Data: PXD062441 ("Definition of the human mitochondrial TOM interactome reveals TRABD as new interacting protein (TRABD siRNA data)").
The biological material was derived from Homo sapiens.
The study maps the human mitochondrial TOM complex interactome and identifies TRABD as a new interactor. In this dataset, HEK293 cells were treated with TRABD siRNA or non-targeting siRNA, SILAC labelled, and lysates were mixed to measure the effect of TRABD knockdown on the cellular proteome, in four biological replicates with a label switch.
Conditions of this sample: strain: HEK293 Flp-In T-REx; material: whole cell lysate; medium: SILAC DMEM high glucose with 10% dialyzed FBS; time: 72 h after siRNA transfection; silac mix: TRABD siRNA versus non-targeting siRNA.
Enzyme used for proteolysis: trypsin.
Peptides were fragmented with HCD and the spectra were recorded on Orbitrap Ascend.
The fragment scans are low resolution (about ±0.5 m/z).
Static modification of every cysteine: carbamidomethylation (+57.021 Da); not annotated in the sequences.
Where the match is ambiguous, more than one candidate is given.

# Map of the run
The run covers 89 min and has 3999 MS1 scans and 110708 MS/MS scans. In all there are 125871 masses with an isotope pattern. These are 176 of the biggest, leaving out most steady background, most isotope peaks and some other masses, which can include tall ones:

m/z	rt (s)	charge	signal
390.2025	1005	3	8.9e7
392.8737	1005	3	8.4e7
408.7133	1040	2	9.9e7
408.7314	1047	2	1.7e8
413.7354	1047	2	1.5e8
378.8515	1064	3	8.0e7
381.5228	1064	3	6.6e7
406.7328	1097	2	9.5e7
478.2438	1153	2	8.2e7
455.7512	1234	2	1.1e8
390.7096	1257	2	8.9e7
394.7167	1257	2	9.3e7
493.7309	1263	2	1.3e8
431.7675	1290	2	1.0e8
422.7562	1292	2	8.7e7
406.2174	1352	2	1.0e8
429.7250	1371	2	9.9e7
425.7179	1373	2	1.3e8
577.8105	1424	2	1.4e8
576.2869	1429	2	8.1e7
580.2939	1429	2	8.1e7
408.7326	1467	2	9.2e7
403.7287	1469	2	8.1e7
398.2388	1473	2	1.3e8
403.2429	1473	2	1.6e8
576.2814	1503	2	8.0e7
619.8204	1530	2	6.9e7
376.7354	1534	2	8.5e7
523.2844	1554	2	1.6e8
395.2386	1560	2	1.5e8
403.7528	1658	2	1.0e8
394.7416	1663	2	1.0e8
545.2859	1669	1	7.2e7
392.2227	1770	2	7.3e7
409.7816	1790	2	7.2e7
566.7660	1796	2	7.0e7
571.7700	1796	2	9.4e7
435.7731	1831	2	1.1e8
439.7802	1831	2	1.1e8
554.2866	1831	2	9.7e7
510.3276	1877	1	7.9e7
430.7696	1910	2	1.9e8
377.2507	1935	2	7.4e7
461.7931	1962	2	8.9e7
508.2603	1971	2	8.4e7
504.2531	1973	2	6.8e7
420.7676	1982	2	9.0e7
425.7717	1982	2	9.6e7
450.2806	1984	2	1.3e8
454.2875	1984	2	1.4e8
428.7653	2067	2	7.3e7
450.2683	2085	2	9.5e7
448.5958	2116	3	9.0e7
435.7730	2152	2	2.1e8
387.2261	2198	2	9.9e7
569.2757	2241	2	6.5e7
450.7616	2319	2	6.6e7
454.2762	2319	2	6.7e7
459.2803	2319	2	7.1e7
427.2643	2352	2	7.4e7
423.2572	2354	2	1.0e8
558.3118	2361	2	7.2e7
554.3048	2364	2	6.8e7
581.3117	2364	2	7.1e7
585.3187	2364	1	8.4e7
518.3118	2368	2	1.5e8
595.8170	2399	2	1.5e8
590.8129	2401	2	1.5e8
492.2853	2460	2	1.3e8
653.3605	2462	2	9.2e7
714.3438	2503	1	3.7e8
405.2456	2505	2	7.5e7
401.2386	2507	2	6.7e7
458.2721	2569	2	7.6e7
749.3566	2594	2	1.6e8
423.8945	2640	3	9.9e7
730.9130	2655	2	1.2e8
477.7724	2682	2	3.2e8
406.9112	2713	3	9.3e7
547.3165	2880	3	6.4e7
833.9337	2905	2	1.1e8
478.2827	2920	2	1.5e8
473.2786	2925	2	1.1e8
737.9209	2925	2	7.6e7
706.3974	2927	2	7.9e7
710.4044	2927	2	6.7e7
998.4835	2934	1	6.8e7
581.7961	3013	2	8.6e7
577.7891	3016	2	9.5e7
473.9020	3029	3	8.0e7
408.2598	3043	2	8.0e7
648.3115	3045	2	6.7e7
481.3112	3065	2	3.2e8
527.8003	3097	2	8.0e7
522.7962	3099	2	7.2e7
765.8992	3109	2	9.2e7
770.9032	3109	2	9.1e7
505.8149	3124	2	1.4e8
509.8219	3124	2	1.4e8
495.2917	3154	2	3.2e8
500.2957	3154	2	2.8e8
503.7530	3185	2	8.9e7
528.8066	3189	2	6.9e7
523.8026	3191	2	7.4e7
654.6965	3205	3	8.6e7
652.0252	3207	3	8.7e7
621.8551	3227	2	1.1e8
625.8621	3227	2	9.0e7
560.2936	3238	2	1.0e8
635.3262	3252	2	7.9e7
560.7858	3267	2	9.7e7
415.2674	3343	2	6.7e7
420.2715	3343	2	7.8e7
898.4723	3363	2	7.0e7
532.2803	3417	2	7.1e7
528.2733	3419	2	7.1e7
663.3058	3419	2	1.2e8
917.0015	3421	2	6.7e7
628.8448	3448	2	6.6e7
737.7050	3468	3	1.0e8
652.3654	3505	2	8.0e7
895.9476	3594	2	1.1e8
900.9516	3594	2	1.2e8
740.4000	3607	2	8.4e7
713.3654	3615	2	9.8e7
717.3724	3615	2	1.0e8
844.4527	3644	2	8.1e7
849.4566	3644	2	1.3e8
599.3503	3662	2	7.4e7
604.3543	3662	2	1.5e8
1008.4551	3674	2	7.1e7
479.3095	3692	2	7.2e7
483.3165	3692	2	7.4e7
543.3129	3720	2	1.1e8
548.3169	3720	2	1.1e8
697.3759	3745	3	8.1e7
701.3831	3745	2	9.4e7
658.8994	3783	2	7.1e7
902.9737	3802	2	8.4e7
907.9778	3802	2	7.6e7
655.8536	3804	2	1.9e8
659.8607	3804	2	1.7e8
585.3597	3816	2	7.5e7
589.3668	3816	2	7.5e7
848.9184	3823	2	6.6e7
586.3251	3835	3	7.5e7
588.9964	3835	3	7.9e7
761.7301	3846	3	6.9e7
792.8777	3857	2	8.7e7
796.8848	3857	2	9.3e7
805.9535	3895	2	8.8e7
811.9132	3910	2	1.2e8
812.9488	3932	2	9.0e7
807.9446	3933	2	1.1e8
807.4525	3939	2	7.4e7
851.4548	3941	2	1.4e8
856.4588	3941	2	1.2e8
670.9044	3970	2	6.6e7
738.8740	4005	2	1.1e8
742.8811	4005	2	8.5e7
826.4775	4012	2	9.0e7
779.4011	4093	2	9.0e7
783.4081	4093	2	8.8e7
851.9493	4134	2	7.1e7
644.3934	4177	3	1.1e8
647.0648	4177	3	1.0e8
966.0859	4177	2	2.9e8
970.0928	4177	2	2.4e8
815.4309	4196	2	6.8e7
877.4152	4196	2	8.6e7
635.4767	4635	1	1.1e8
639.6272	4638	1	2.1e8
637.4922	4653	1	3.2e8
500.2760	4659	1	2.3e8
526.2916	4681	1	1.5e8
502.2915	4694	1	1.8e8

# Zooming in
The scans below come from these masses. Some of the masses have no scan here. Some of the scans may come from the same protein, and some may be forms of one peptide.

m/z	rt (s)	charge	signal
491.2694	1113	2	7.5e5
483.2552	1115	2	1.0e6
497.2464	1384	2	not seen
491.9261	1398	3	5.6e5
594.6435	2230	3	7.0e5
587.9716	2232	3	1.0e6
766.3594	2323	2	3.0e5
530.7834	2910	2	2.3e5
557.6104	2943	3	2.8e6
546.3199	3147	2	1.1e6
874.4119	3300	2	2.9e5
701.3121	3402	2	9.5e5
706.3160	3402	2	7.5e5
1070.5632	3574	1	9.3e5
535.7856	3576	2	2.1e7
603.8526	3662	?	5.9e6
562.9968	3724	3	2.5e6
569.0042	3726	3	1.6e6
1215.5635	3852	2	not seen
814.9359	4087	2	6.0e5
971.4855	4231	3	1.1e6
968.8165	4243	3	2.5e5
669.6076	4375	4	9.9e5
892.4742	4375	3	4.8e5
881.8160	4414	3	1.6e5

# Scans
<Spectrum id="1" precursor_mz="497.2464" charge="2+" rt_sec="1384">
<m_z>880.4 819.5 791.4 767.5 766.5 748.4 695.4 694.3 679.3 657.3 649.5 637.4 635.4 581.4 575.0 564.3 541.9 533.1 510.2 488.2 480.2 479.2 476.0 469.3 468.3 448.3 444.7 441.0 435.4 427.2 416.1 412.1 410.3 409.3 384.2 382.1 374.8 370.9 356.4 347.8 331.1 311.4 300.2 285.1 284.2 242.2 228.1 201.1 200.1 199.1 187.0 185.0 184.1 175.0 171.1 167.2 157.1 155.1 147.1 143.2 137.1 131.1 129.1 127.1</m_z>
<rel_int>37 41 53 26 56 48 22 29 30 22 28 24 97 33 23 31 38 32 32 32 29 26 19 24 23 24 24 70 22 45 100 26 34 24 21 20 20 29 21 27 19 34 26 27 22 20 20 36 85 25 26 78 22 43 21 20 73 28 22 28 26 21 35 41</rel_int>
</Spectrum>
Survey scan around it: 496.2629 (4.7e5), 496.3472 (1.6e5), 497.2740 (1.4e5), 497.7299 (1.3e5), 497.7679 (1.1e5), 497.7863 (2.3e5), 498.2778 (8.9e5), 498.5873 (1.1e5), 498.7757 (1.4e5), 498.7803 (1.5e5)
Leading candidate: SSALAEYSR(+10.01), almost certain, 99%
From: Nonsense-mediated mRNA decay factor SMG9 (SMG9, Q9H0W8)
Explained peaks: 147.1 a2 | 157.1 b2-H2O | 167.2 y1-H2O | 175.0 b2 | 185.0 y1 | 228.1 b3-H2O | 374.8 y6 2+ | 410.3 y7 2+ | 435.4 y3 | 488.2 precursor-H2O 2+ | 564.3 y4 | 635.4 y5 | 694.3 a7 | 748.4 y6 | 791.4 b8-H2O | 819.5 y7

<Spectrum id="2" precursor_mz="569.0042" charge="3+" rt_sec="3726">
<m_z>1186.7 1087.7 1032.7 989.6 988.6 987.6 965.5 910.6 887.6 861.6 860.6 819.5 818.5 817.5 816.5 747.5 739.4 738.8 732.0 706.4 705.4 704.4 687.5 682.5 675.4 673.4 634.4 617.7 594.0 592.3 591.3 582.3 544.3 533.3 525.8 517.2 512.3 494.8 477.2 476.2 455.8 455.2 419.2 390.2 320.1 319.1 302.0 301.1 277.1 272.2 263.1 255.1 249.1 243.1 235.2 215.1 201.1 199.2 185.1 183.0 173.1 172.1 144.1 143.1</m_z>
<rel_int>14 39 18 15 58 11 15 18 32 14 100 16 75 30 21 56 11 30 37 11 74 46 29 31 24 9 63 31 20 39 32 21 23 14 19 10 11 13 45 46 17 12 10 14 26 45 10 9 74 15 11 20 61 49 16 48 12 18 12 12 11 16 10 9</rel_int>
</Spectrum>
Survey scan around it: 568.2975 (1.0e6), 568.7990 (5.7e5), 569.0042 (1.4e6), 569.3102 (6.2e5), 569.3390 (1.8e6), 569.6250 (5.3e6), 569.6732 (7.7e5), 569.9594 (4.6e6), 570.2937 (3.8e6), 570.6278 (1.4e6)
Leading candidate: LEIYVVTAEGLR(+10.01)PVK(+8.01), almost certain, 99%
From: DNA damage-binding protein 1 (DDB1, Q16531)
Explained peaks: 215.1 a2 | 243.1 b2 | 494.8 y9 2+ | 544.3 y10 2+ | 594.0 y11 2+ | 675.4 y12 2+ | 687.5 y6 | 732.0 y13 2+ | 816.5 y7 | 818.5 b7 | 819.5 b7 isotope | 887.6 y8 | 988.6 y9 | 989.6 y9 isotope | 1087.7 y10 | 1186.7 y11

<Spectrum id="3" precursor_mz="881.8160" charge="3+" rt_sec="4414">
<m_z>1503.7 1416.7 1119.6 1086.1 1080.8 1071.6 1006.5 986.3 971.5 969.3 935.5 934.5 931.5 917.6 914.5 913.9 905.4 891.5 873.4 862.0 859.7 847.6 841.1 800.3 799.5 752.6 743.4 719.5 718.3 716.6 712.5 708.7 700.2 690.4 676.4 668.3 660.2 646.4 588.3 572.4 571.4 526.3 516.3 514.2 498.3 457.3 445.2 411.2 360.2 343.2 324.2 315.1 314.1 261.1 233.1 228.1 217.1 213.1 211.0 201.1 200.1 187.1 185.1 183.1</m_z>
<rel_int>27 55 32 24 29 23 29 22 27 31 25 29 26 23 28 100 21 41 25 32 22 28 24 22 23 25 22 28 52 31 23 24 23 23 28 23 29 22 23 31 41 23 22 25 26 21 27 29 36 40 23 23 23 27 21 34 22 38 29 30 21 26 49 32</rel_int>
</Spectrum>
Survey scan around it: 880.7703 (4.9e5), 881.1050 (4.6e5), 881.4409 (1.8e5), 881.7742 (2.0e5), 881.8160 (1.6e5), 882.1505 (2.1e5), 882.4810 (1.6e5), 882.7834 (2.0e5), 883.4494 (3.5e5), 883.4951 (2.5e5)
Leading candidate: IVFLDTQPILSPSILDHLINNDR(+10.01), almost certain, 99%
From: Nonsense-mediated mRNA decay factor SMG9 (SMG9, Q9H0W8)
Explained peaks: 185.1 y1 | 213.1 b2 | 360.2 b3 | 588.3 b5 | 660.2 y11 2+ | 743.4 y13-H2O 2+ | 752.6 y13 2+ | 799.5 b7-H2O | 873.4 y7-H2O | 891.5 y7 | 913.9 y16 2+ | 1006.5 y8 | 1086.1 y19 2+ | 1119.6 y9 | 1416.7 y12 | 1503.7 y13

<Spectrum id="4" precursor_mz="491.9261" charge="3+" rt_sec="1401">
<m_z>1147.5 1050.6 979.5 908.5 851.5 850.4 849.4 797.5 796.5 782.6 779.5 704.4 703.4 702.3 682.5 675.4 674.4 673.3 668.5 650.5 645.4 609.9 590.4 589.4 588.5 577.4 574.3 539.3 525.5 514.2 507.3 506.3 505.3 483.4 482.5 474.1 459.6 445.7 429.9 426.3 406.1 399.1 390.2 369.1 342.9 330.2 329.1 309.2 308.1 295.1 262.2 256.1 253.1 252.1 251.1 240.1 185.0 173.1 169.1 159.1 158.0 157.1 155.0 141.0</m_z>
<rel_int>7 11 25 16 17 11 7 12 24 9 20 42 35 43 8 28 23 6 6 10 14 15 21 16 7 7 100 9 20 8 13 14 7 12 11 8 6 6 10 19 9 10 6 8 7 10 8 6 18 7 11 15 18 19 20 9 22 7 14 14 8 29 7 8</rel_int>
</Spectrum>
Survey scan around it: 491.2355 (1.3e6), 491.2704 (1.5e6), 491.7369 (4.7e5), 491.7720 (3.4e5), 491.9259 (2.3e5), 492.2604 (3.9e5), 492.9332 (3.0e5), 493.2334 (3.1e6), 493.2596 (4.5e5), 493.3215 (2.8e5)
Leading candidate: ALAAPAAEEK(+8.01)EEAR(+10.01), almost certain, 99%
From: Large neutral amino acids transporter small subunit 1 (SLC7A5, Q01650)
Explained peaks: 157.1 a2 | 185.0 y1 or b2 | 256.1 y2 or b3 | 390.2 y6 2+ | 445.7 y7-H2O 2+ | 514.2 y4 | 574.3 y10 2+ | 609.9 y11 2+ or b12 2+ | 645.4 y12 2+ or b13 2+ | 702.3 y13 2+ | 779.5 y6 | 908.5 y7 | 979.5 y8 | 1050.6 y9 | 1147.5 y10

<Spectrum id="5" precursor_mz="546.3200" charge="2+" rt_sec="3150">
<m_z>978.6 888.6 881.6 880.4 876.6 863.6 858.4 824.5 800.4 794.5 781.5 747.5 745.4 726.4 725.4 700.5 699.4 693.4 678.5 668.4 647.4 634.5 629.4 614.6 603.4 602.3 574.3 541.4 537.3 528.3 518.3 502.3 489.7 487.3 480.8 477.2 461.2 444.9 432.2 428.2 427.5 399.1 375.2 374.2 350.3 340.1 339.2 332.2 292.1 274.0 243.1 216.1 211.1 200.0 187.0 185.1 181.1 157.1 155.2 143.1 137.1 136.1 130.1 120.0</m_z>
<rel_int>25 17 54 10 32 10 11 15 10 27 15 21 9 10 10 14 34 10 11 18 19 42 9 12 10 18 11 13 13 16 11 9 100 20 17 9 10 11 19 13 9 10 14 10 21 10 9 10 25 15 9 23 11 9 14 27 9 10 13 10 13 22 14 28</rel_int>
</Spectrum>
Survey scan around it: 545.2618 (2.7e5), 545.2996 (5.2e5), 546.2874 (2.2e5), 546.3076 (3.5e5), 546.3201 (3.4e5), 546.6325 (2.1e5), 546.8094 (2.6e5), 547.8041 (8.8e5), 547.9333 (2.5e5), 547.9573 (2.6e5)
Leading candidate: LPSFELLHK(+8.01), almost certain, 99%
From: DNA damage-binding protein 1 (DDB1, Q16531)
Explained peaks: 120.0 F immonium | 155.2 y1 | 211.1 b2 | 292.1 y2 | 489.7 y8 2+ | 518.3 y4 | 537.3 precursor-H2O 2+ | 574.3 b5 | 629.4 y5-H2O | 647.4 y5 | 794.5 y6 | 800.4 b7 | 881.6 y7 | 978.6 y8

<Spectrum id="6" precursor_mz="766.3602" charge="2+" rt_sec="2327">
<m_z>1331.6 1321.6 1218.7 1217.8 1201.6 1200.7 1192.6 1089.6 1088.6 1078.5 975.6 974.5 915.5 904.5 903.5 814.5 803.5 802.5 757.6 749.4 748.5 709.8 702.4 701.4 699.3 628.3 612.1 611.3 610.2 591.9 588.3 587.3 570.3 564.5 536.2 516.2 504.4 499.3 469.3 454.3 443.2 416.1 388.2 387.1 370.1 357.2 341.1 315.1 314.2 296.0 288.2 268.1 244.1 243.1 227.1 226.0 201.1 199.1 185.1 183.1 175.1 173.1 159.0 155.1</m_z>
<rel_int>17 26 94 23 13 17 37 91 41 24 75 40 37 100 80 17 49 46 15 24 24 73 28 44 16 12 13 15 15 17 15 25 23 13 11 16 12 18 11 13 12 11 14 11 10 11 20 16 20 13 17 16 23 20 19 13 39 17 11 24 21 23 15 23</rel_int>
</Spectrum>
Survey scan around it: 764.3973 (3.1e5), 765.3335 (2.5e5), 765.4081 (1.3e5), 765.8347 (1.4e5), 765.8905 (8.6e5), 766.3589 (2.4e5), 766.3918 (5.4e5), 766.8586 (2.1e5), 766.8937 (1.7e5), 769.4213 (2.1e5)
Leading candidate: LPENYTDETWQK(+8.01), almost certain, 98%
From: Cullin-4B (CUL4B, Q13620)
Explained peaks: 155.1 y1 | 159.0 W immonium | 183.1 a2 | 454.3 b4 | 469.3 y3 | 570.3 y4 | 699.3 y5 | 709.8 y11 2+ | 757.6 precursor-H2O 2+ | 814.5 y6 | 915.5 y7 | 1078.5 y8 | 1192.6 y9 | 1321.6 y10

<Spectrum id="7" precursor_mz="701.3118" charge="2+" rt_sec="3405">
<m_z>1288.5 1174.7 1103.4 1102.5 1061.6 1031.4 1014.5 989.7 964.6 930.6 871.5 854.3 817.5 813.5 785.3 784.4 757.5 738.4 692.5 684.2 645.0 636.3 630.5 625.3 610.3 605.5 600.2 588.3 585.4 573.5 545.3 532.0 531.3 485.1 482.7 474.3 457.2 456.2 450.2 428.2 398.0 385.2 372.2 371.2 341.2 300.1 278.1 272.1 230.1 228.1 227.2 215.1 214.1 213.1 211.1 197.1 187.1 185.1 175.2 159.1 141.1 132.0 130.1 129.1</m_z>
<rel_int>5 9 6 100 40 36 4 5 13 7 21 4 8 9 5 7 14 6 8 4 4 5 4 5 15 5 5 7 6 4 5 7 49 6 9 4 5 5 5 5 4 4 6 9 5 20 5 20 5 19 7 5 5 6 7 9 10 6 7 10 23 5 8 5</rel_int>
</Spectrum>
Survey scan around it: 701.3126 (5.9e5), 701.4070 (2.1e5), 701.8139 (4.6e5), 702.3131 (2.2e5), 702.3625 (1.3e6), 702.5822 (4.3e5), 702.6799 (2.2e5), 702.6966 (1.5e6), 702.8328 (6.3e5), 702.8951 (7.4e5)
Leading candidate: LWACNFCFQR, almost certain, 99%
From: Protein transport protein Sec23B (SEC23B, Q15437)
Explained peaks: 159.1 W immonium | 175.2 y1 | 272.1 a2 | 300.1 b2 | 371.2 b3 | 450.2 y3 | 531.3 b4 | 610.3 y4 | 645.0 y9 2+ | 692.5 precursor-H2O 2+ | 757.5 y5 | 854.3 y6-NH3 | 871.5 y6 | 1014.5 y7-NH3 | 1031.4 y7 | 1102.5 y8 | 1103.4 y8 isotope | 1288.5 y9

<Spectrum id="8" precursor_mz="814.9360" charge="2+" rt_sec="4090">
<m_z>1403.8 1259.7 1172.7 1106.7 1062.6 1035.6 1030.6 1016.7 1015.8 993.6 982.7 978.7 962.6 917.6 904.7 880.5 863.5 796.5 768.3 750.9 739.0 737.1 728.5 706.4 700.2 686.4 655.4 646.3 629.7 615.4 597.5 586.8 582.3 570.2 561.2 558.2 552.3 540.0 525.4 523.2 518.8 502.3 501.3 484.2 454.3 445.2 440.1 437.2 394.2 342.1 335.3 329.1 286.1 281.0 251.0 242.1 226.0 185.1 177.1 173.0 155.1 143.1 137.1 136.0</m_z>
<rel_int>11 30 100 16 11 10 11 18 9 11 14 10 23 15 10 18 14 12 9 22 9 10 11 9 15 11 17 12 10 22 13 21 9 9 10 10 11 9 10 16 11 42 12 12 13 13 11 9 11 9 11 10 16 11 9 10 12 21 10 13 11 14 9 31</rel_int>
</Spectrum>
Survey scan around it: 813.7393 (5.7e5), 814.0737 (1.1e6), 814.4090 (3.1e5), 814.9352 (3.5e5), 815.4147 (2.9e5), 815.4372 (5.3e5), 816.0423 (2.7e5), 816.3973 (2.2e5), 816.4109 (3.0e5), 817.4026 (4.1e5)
Leading candidate: AGPGSSPLFSLLPGYR(+10.01), almost certain, 99%
From: Nonsense-mediated mRNA decay factor SMG9 (SMG9, Q9H0W8)
Explained peaks: 136.0 Y immonium | 185.1 y1 | 226.0 b3 | 342.1 a5 | 484.2 y4-H2O | 502.3 y4 | 586.8 y10 2+ | 615.4 y5 | 728.5 y6 | 750.9 y14 2+ | 962.6 y8 | 1172.7 y10 | 1259.7 y11 | 1403.8 y13

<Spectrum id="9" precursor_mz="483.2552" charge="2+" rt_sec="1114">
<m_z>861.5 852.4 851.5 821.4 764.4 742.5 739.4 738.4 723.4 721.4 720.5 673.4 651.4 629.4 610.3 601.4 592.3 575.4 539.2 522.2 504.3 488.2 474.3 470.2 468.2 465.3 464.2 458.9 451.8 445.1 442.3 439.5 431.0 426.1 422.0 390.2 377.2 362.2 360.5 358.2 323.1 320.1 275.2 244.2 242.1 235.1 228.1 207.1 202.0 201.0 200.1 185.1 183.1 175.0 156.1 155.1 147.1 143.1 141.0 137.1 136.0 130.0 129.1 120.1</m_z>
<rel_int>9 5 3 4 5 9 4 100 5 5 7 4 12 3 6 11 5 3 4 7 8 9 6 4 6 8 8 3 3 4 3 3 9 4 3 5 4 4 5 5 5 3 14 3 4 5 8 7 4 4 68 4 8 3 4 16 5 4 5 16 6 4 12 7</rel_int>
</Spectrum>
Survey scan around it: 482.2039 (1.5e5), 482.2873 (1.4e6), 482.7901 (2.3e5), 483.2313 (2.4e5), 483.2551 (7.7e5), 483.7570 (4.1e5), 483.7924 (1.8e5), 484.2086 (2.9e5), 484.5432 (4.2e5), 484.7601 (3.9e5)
Leading candidate: NISFNDKK, almost certain, 99%
From: Ezrin (EZR, P15311) (or a close relative)
Explained peaks: 120.1 F immonium | 129.1 y1-H2O | 147.1 y1 | 200.1 a2 | 228.1 b2 | 275.2 y2 | 390.2 y3 | 445.1 b4-NH3 | 504.3 y4 | 651.4 y5 | 673.4 b6-H2O | 720.5 y6-H2O | 738.4 y6 | 739.4 y6 isotope | 851.5 y7

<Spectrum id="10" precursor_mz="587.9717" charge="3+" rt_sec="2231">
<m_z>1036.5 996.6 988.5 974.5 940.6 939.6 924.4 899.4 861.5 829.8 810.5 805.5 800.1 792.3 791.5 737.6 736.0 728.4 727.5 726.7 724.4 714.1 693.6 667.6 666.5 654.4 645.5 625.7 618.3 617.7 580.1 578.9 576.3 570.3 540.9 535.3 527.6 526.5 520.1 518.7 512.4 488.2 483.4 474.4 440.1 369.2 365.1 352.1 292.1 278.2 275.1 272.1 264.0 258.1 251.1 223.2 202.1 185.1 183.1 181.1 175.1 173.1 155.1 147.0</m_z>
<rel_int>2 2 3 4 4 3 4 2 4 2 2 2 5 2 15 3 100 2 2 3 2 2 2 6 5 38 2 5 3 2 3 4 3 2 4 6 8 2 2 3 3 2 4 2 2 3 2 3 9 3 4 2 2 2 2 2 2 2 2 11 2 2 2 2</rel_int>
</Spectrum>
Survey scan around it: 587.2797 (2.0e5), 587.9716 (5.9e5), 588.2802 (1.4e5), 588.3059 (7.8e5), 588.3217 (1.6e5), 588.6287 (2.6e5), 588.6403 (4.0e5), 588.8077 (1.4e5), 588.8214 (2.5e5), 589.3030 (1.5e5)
Leading candidate: YQYGGLNSGRPVTPPR, almost certain, 99%
From: Serine/threonine-protein phosphatase PP1-beta catalytic subunit (PPP1CB, P62140)
Explained peaks: 175.1 y1 | 275.1 b2-NH3 | 292.1 b2 | 369.2 y3 | 512.4 b4 | 540.9 y10 2+ | 654.4 y13 2+ | 666.5 y6 | 736.0 y14 2+ | 800.1 y15 2+ | 805.5 y7-NH3 | 940.6 b9

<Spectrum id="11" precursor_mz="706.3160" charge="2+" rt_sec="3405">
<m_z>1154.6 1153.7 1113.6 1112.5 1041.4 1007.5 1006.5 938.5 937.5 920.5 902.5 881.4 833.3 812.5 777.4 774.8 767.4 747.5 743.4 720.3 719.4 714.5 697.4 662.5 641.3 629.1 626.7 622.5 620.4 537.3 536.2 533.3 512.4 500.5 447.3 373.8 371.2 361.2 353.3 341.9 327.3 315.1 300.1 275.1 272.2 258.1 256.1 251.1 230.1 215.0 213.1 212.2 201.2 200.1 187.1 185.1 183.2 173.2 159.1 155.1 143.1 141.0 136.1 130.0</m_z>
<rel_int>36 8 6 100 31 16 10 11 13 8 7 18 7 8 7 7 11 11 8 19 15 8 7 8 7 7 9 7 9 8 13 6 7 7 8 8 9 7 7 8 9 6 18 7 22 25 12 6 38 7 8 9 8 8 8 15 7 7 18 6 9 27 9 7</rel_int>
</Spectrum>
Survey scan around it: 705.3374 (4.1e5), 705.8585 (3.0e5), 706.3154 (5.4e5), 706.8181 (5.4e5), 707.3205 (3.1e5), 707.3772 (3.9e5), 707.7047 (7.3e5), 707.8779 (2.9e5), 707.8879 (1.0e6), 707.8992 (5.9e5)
Against scan 7, this peptide measures about 10.01 Da heavier. Shared peaks include that scan's b2 and b3. Shifted by that mass: that scan's y1 to 185.1, y4 to 620.4, y5 to 767.4, y6 to 881.4, y7 to 1041.4.
Leading candidate: LWACNFCFQR(+10.01), almost certain, 99%
From: Protein transport protein Sec23B (SEC23B, Q15437)
Explained peaks: 159.1 W immonium | 185.1 y1 | 272.2 a2 | 300.1 b2 | 353.3 b3-H2O | 371.2 b3 | 620.4 y4 | 697.4 precursor-H2O 2+ | 767.4 y5 | 881.4 y6 | 1041.4 y7 | 1112.5 y8 | 1113.6 y8 isotope

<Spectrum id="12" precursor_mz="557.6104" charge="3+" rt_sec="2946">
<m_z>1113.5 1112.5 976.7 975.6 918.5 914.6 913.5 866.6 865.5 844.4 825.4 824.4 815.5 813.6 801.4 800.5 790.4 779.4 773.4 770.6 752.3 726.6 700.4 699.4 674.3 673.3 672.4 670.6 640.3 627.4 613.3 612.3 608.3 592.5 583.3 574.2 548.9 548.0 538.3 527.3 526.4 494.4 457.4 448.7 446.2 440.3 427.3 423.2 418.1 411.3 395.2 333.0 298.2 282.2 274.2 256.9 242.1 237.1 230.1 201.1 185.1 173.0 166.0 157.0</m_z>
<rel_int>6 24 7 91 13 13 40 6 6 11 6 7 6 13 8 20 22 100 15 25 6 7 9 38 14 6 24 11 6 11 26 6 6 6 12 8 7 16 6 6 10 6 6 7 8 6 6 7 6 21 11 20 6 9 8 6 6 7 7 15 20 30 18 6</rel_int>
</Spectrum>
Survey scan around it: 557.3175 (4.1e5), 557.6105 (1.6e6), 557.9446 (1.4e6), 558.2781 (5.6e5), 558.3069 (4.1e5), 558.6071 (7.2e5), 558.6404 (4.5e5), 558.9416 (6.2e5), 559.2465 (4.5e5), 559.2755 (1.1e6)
Leading candidate: ICGDIHGQYTDLLR(+10.01), almost certain, 99%
From: Serine/threonine-protein phosphatase PP1-beta catalytic subunit (PPP1CB, P62140)
Explained peaks: 185.1 y1 | 274.2 b2 | 298.2 y2 | 411.3 y3 | 446.2 b4 | 526.4 y4 | 548.0 y9-H2O 2+ | 613.3 y10 2+ | 627.4 y5 | 699.4 y12 2+ | 773.4 y6-NH3 | 779.4 y13 2+ | 790.4 y6 | 918.5 y7 | 975.6 y8 | 976.7 y8 isotope | 1112.5 y9 | 1113.5 y9 isotope

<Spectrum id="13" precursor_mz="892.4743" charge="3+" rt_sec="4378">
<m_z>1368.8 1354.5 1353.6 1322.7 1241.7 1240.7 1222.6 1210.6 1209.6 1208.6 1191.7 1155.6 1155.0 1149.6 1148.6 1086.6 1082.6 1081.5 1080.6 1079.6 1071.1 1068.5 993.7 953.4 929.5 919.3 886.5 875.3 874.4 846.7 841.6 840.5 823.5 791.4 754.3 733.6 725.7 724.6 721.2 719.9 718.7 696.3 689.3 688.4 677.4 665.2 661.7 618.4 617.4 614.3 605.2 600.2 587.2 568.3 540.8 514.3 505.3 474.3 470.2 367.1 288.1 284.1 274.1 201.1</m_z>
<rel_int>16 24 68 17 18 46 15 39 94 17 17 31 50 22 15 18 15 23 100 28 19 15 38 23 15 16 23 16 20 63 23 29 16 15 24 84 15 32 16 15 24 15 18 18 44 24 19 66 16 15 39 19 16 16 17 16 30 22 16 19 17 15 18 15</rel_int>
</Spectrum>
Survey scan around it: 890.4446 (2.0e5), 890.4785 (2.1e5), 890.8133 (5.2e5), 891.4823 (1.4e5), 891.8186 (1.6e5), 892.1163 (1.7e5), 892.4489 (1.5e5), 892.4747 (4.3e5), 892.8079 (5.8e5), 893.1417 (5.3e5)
Leading candidate: K(+8.01)TEPATGFIDGDLIESFLDISR(+10.01)PK(+8.01), almost certain, 99%
From: DNA damage-binding protein 1 (DDB1, Q16531)
Explained peaks: 367.1 b3 or y6 2+ | 505.3 y4 | 605.2 y10 2+ | 618.4 y5 | 677.4 b13 2+ | 718.7 y12 2+ | 733.6 y6 | 840.5 b8 | 846.7 y7 | 886.5 precursor-H2O 3+ | 953.4 b9 | 993.7 y8 | 1068.5 b10 | 1071.1 y19 2+ | 1080.6 y9 | 1081.5 y9 isotope | 1155.0 y21 2+ | 1191.7 y10-H2O | 1209.6 y10 | 1210.6 y10 isotope | 1222.6 b12-H2O | 1240.7 b12 | 1241.7 b12 isotope | 1322.7 y11 | 1353.6 b13 | 1354.5 b13 isotope

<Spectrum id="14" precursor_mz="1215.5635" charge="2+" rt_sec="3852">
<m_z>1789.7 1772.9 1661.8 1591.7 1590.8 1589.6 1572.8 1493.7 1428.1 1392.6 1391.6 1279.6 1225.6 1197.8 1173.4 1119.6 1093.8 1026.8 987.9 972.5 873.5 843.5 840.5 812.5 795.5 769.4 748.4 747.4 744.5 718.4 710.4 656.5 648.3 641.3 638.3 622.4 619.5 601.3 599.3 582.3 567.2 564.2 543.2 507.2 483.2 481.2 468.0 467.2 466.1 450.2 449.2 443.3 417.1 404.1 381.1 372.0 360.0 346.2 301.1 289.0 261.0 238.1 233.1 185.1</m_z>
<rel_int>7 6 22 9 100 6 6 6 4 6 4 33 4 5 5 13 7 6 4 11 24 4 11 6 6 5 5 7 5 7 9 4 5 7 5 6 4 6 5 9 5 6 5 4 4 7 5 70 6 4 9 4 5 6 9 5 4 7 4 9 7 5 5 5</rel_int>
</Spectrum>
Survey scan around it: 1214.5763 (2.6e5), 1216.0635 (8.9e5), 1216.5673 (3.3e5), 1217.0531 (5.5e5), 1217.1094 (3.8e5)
Leading candidate: FLYGCQAPTICFVYQDPQGR(+10.01), almost certain, 99%
From: DNA damage-binding protein 1 (DDB1, Q16531)
Explained peaks: 185.1 y1 | 233.1 a2 | 261.0 b2 | 449.2 y4-H2O | 467.2 y4 | 481.2 b4 | 564.2 y5-H2O | 582.3 y5 | 641.3 b5 | 710.4 y6 | 747.4 y12 2+ | 769.4 b6 | 812.5 a7 | 840.5 b7 | 873.5 y7 | 972.5 y8 | 1119.6 y9 | 1279.6 y10 | 1392.6 y11 | 1493.7 y12 | 1572.8 y13-H2O | 1590.8 y13 | 1591.7 y13 isotope | 1661.8 y14 | 1772.9 y15-NH3

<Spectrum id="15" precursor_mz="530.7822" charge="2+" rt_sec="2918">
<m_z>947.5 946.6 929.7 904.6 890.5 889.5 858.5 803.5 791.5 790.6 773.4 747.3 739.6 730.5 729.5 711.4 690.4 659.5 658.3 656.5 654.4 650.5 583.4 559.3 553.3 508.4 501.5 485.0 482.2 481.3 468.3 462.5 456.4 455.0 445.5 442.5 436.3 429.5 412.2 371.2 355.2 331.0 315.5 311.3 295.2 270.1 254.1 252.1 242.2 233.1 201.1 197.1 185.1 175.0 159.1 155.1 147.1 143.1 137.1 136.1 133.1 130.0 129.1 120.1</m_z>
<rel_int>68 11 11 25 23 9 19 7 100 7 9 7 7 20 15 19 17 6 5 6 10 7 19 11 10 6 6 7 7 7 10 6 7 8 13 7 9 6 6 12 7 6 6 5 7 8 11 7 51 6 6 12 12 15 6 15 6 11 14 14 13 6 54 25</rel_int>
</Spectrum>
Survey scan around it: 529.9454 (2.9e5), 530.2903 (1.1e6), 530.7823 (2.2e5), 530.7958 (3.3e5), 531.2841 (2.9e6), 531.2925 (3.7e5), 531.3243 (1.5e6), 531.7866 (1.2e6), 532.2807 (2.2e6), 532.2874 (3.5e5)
Leading candidate: MAFGATLDVK(+8.01), highly likely, 90%
From: Protein transport protein Sec23B (SEC23B, Q15437)
Explained peaks: 120.1 F immonium | 137.1 y1-H2O | 155.1 y1 | 175.0 a2 | 185.1 b2-H2O | 254.1 y2 | 482.2 y4 | 583.4 y5 | 654.4 y6 | 711.4 y7 | 858.5 y8 | 929.7 y9

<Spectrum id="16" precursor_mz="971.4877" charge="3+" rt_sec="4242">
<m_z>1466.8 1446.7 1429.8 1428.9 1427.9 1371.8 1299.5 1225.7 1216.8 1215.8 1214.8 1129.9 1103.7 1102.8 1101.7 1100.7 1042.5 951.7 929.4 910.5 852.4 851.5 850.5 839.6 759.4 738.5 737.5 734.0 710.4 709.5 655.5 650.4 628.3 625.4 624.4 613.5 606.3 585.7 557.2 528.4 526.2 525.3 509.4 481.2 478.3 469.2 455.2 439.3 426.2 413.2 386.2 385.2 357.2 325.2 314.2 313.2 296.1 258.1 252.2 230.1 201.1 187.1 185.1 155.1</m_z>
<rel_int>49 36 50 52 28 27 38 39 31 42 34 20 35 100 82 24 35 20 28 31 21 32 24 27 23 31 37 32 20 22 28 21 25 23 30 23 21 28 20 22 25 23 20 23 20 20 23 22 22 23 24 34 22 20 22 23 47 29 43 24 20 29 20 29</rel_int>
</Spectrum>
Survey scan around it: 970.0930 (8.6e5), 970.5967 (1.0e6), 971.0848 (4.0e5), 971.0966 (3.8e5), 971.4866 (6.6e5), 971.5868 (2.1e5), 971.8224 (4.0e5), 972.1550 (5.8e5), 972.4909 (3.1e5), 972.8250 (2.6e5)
Leading candidate: TLEEGHDFIQEFPGSPAFAALTSIAQK(+8.01), highly likely, 90%
From: Cytosolic Fe-S cluster assembly factor NUBP2 (NUBP2, Q9Y5Y2)
Explained peaks: 155.1 y1 | 187.1 a2 | 455.2 b4-H2O | 585.7 b10 2+ | 613.5 y12 2+ | 650.4 b11 2+ | 734.0 y15 2+ | 839.6 y8 | 910.5 y9 | 929.4 b8 | 1042.5 b9 | 1129.9 b21 2+ | 1225.7 y12 | 1299.5 b11 | 1446.7 b12 | 1466.8 y15

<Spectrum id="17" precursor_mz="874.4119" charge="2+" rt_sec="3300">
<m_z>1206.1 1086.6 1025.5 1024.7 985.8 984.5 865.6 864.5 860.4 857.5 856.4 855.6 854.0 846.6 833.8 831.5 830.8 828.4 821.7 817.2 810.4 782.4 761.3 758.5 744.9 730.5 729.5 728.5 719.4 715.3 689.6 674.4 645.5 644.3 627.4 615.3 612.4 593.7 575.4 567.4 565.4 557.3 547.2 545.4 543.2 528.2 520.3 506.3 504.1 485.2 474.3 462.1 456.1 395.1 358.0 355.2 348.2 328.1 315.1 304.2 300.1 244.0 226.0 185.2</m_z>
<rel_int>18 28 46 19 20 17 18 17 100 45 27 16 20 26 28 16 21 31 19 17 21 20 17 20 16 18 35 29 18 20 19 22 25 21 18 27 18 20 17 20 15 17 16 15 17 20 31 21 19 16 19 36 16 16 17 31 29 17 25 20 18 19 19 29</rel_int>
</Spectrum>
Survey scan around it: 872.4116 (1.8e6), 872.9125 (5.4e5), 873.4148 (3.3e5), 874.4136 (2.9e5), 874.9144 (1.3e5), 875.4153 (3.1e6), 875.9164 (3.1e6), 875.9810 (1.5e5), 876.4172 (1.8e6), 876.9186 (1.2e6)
Leading candidate: SSEMNILIPQDGDYR(+10.01), almost certain, 99%
From: Adenylyl cyclase-associated protein 2 (CAP2, P40123)
Explained peaks: 185.2 y1 | 304.2 b3 | 348.2 y2 | 520.3 y4 | 644.3 b6-H2O | 758.5 b7-NH3 | 860.4 y7 | 865.6 precursor-H2O 2+ | 1086.6 y9

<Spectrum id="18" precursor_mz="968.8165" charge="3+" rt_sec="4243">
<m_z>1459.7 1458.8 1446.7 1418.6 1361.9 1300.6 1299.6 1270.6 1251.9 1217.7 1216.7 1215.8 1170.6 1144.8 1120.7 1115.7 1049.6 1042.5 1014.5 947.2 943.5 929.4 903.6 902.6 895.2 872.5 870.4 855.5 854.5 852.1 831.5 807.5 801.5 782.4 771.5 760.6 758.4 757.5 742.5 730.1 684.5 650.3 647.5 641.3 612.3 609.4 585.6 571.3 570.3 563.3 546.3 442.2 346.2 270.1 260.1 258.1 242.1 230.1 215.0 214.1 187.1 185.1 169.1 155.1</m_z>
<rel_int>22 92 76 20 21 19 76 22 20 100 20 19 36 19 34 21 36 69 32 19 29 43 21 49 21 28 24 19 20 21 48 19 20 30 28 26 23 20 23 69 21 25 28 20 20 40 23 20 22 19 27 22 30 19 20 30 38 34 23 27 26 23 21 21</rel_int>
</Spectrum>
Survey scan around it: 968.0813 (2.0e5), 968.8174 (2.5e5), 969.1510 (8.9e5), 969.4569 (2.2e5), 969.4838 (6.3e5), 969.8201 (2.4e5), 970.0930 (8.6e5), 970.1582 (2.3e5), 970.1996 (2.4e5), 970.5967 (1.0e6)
Relative to scan 16, this peptide measures about 8.01 Da lighter. The peaks in common include that scan's b8, b9, b11 and b12. Shifted by that mass, divided by the ion's charge: scan 16's y8 to 831.5, y9 to 902.6, y12 to 1217.7, y12 2+ to 609.4, y15 to 1458.8.
Leading candidate: TLEEGHDFIQEFPGSPAFAALTSIAQK, almost certain, 99%
From: Cytosolic Fe-S cluster assembly factor NUBP2 (NUBP2, Q9Y5Y2)
Explained peaks: 187.1 a2 | 230.1 y4 2+ | 346.2 y3 | 546.3 y5 | 609.4 y12 2+ | 647.5 y6 | 650.3 b11 2+ or b6-NH3 | 730.1 y15 2+ | 742.5 y7-H2O | 760.6 y7 | 782.4 b7 | 831.5 y8 | 854.5 y24 3+ | 902.6 y9 | 903.6 y9 isotope | 929.4 b8 | 1014.5 a9 | 1042.5 b9 | 1049.6 y10 | 1120.7 y11 | 1170.6 b10 | 1216.7 y23 2+ | 1217.7 y12 | 1299.6 b11 | 1300.6 b11 isotope | 1361.9 y14 | 1418.6 a12 | 1446.7 b12 | 1458.8 y15 | 1459.7 y15 isotope

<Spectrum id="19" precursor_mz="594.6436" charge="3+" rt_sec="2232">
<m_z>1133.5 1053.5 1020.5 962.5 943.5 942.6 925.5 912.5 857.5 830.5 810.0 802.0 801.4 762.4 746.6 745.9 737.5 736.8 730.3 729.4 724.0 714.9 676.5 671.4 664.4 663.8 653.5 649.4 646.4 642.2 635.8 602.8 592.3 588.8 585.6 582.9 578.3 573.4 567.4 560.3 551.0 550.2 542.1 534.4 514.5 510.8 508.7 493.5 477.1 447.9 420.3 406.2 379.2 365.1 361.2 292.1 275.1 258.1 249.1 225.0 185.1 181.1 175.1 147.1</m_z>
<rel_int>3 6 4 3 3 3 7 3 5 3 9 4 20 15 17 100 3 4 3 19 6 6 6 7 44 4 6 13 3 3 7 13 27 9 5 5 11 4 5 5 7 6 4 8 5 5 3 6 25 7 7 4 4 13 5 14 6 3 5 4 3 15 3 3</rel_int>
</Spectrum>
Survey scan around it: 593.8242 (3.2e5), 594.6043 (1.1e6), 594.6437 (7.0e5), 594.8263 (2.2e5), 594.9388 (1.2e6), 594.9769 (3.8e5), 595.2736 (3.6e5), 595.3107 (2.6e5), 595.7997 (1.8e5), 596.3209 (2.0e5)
Compared with scan 10, this peptide measures about 20.02 Da heavier. The peaks in common include scan 10's b2. Moved by the same mass, divided by the ion's charge: that scan's y10 2+ to 551.0, y13 2+ to 664.4, y14 2+ to 745.9, y15 2+ to 810.0.
Leading candidate: YQYGGLNSGR(+10.01)PVTPPR(+10.01), almost certain, 99%
From: Serine/threonine-protein phosphatase PP1-beta catalytic subunit (PPP1CB, P62140)
Explained peaks: 185.1 y1 | 275.1 b2-NH3 | 292.1 b2 | 361.2 y3-H2O | 379.2 y3 | 551.0 y10 2+ | 588.8 precursor-H2O 3+ | 635.8 y12 2+ | 664.4 y13 2+ | 676.5 y6 | 745.9 y14 2+ | 801.4 y15-H2O 2+ or y15-NH3 2+ | 810.0 y15 2+

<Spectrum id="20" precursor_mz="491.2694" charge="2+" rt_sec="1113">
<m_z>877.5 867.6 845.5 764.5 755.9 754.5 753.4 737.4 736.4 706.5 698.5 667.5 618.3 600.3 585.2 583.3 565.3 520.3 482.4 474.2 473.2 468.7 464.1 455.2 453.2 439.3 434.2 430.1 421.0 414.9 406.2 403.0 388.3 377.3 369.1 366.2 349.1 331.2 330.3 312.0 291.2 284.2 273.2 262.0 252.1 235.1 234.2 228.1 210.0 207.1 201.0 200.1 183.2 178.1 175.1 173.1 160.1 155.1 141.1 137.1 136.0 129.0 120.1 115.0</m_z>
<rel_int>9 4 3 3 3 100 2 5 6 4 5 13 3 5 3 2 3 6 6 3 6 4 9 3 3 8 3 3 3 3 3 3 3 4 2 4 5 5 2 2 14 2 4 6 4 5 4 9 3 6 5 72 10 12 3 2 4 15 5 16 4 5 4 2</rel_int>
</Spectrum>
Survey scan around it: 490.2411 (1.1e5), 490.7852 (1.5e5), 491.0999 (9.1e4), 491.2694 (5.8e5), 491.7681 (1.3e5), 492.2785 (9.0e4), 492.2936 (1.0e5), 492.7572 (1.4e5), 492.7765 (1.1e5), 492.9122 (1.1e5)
Relative to scan 9, the neutral mass is about 16.03 Da heavier. Shared peaks include that scan's b2. Moved by the same mass: that scan's y2 to 291.2, y3 to 406.2, y4 to 520.3, y5 to 667.5, y6 to 754.5.
Leading candidate: NISFNDK(+8.01)K(+8.01), almost certain, 99%
From: Ezrin (EZR, P15311) (or a close relative)
Explained peaks: 120.1 F immonium | 137.1 y1-H2O | 155.1 y1 | 200.1 a2 | 228.1 b2 | 273.2 y2-H2O | 291.2 y2 | 388.3 y3-H2O | 406.2 y3 | 520.3 y4 | 667.5 y5 | 736.4 y6-H2O | 754.5 y6 | 867.6 y7

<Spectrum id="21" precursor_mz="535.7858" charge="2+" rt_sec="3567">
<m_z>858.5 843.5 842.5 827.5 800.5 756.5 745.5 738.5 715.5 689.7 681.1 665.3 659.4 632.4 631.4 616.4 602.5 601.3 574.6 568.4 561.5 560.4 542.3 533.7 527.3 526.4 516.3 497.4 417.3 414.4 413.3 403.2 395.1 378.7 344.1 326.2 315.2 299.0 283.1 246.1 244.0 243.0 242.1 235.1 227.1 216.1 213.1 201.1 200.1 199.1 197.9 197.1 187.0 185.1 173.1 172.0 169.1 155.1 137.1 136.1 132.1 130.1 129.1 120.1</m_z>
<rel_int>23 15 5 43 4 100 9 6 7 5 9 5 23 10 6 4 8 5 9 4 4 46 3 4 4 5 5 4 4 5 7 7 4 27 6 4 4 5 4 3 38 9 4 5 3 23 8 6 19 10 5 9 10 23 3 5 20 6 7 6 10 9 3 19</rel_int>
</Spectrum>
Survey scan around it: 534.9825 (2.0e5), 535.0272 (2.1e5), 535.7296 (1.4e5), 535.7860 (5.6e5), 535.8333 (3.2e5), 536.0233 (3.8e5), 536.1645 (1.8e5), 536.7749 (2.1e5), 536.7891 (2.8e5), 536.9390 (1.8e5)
Leading candidate: GWAPVFLDR(+10.01), almost certain, 99%
From: Cytosolic Fe-S cluster assembly factor NUBP2 (NUBP2, Q9Y5Y2)
Explained peaks: 120.1 F immonium | 185.1 y1 | 216.1 a2 | 244.0 b2 | 283.1 y2-NH3 | 315.2 b3 | 378.7 y6 2+ | 413.3 y3 | 542.3 y4-H2O | 560.4 y4 | 561.5 y4 isotope | 659.4 y5 | 738.5 y6-H2O | 756.5 y6 | 827.5 y7 | 858.5 a8

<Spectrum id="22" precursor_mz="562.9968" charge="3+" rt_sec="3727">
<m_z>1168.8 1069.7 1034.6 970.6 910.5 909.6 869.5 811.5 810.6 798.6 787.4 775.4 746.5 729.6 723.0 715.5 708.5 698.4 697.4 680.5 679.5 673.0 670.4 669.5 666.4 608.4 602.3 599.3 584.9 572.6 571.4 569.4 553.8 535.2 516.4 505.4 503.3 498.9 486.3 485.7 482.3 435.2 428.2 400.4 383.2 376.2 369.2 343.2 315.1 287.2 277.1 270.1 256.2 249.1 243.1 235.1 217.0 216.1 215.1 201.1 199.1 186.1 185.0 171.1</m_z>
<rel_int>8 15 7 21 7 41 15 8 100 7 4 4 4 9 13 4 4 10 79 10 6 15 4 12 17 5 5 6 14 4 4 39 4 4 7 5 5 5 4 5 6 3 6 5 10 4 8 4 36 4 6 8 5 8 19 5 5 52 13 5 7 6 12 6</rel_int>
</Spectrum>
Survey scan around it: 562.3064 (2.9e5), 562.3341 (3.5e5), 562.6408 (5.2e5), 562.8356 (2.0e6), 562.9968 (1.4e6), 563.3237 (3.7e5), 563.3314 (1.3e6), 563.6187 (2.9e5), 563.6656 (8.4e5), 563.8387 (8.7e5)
Compared with scan 2, the neutral mass is about 18.02 Da lighter. Recurring here: that scan's b2. Shifted by that mass: scan 2's y6 to 669.5, y7 to 798.6, y8 to 869.5, y9 to 970.6, y10 to 1069.7.
Leading candidate: LEIYVVTAEGLRPVK, almost certain, 99%
From: DNA damage-binding protein 1 (DDB1, Q16531)
Explained peaks: 215.1 a2 | 243.1 b2 | 343.2 y3 | 435.2 y8 2+ | 584.9 y11 2+ | 666.4 y12 2+ | 669.5 y6 | 670.4 y6 isotope | 673.0 b12 2+ | 723.0 y13 2+ | 798.6 y7 | 869.5 y8 | 970.6 y9 | 1069.7 y10 | 1168.8 y11

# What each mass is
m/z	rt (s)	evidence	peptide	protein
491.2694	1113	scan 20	NISFNDK(+8.01)K(+8.01)	EZR (or a close relative)
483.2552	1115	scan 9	NISFNDKK	EZR (or a close relative)
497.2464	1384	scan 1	SSALAEYSR(+10.01)	SMG9
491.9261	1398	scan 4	ALAAPAAEEK(+8.01)EEAR(+10.01)	SLC7A5
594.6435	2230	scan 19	YQYGGLNSGR(+10.01)PVTPPR(+10.01)	PPP1CB
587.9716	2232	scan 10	YQYGGLNSGRPVTPPR	PPP1CB
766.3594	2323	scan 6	LPENYTDETWQK(+8.01)	CUL4B
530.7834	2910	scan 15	MAFGATLDVK(+8.01)	SEC23B
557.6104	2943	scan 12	ICGDIHGQYTDLLR(+10.01)	PPP1CB
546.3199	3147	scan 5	LPSFELLHK(+8.01)	DDB1
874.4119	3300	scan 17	SSEMNILIPQDGDYR(+10.01)	CAP2
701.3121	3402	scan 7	LWACNFCFQR	SEC23B
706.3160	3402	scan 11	LWACNFCFQR(+10.01)	SEC23B
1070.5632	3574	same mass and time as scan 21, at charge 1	GWAPVFLDR(+10.01)	NUBP2
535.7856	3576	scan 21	GWAPVFLDR(+10.01)	NUBP2
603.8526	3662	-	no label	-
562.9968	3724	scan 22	LEIYVVTAEGLRPVK	DDB1
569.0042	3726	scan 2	LEIYVVTAEGLR(+10.01)PVK(+8.01)	DDB1
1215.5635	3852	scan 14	FLYGCQAPTICFVYQDPQGR(+10.01)	DDB1
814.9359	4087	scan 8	AGPGSSPLFSLLPGYR(+10.01)	SMG9
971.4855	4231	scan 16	TLEEGHDFIQEFPGSPAFAALTSIAQK(+8.01)	NUBP2
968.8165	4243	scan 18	TLEEGHDFIQEFPGSPAFAALTSIAQK	NUBP2
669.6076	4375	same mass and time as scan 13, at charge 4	K(+8.01)TEPATGFIDGDLIESFLDISR(+10.01)PK(+8.01)	DDB1
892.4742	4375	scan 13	K(+8.01)TEPATGFIDGDLIESFLDISR(+10.01)PK(+8.01)	DDB1
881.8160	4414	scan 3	IVFLDTQPILSPSILDHLINNDR(+10.01)	SMG9

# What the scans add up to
- Scans 1, 3 and 8: 3 peptides of Nonsense-mediated mRNA decay factor SMG9 (SMG9, Q9H0W8). These scans cover residues 265-287, 446-461 and 509-517 of its 520 residues.
- Scans 2, 5, 13, 14 and 22: 4 peptides of DNA damage-binding protein 1 (DDB1, Q16531). These scans cover residues 39-53, 169-188, 571-579 and 1081-1104 of its 1140 residues.
- Scans 7, 11 and 15: 2 peptides of Protein transport protein Sec23B (SEC23B, Q15437). These scans cover residues 82-91 and 402-411 of its 767 residues.
- Scans 10, 12 and 19: 2 peptides of Serine/threonine-protein phosphatase PP1-beta catalytic subunit (PPP1CB, P62140). These scans cover residues 60-73 and 304-319 of its 327 residues.
- Scans 16, 18 and 21: 2 peptides of Cytosolic Fe-S cluster assembly factor NUBP2 (NUBP2, Q9Y5Y2). These scans cover residues 75-83 and 235-261 of its 271 residues.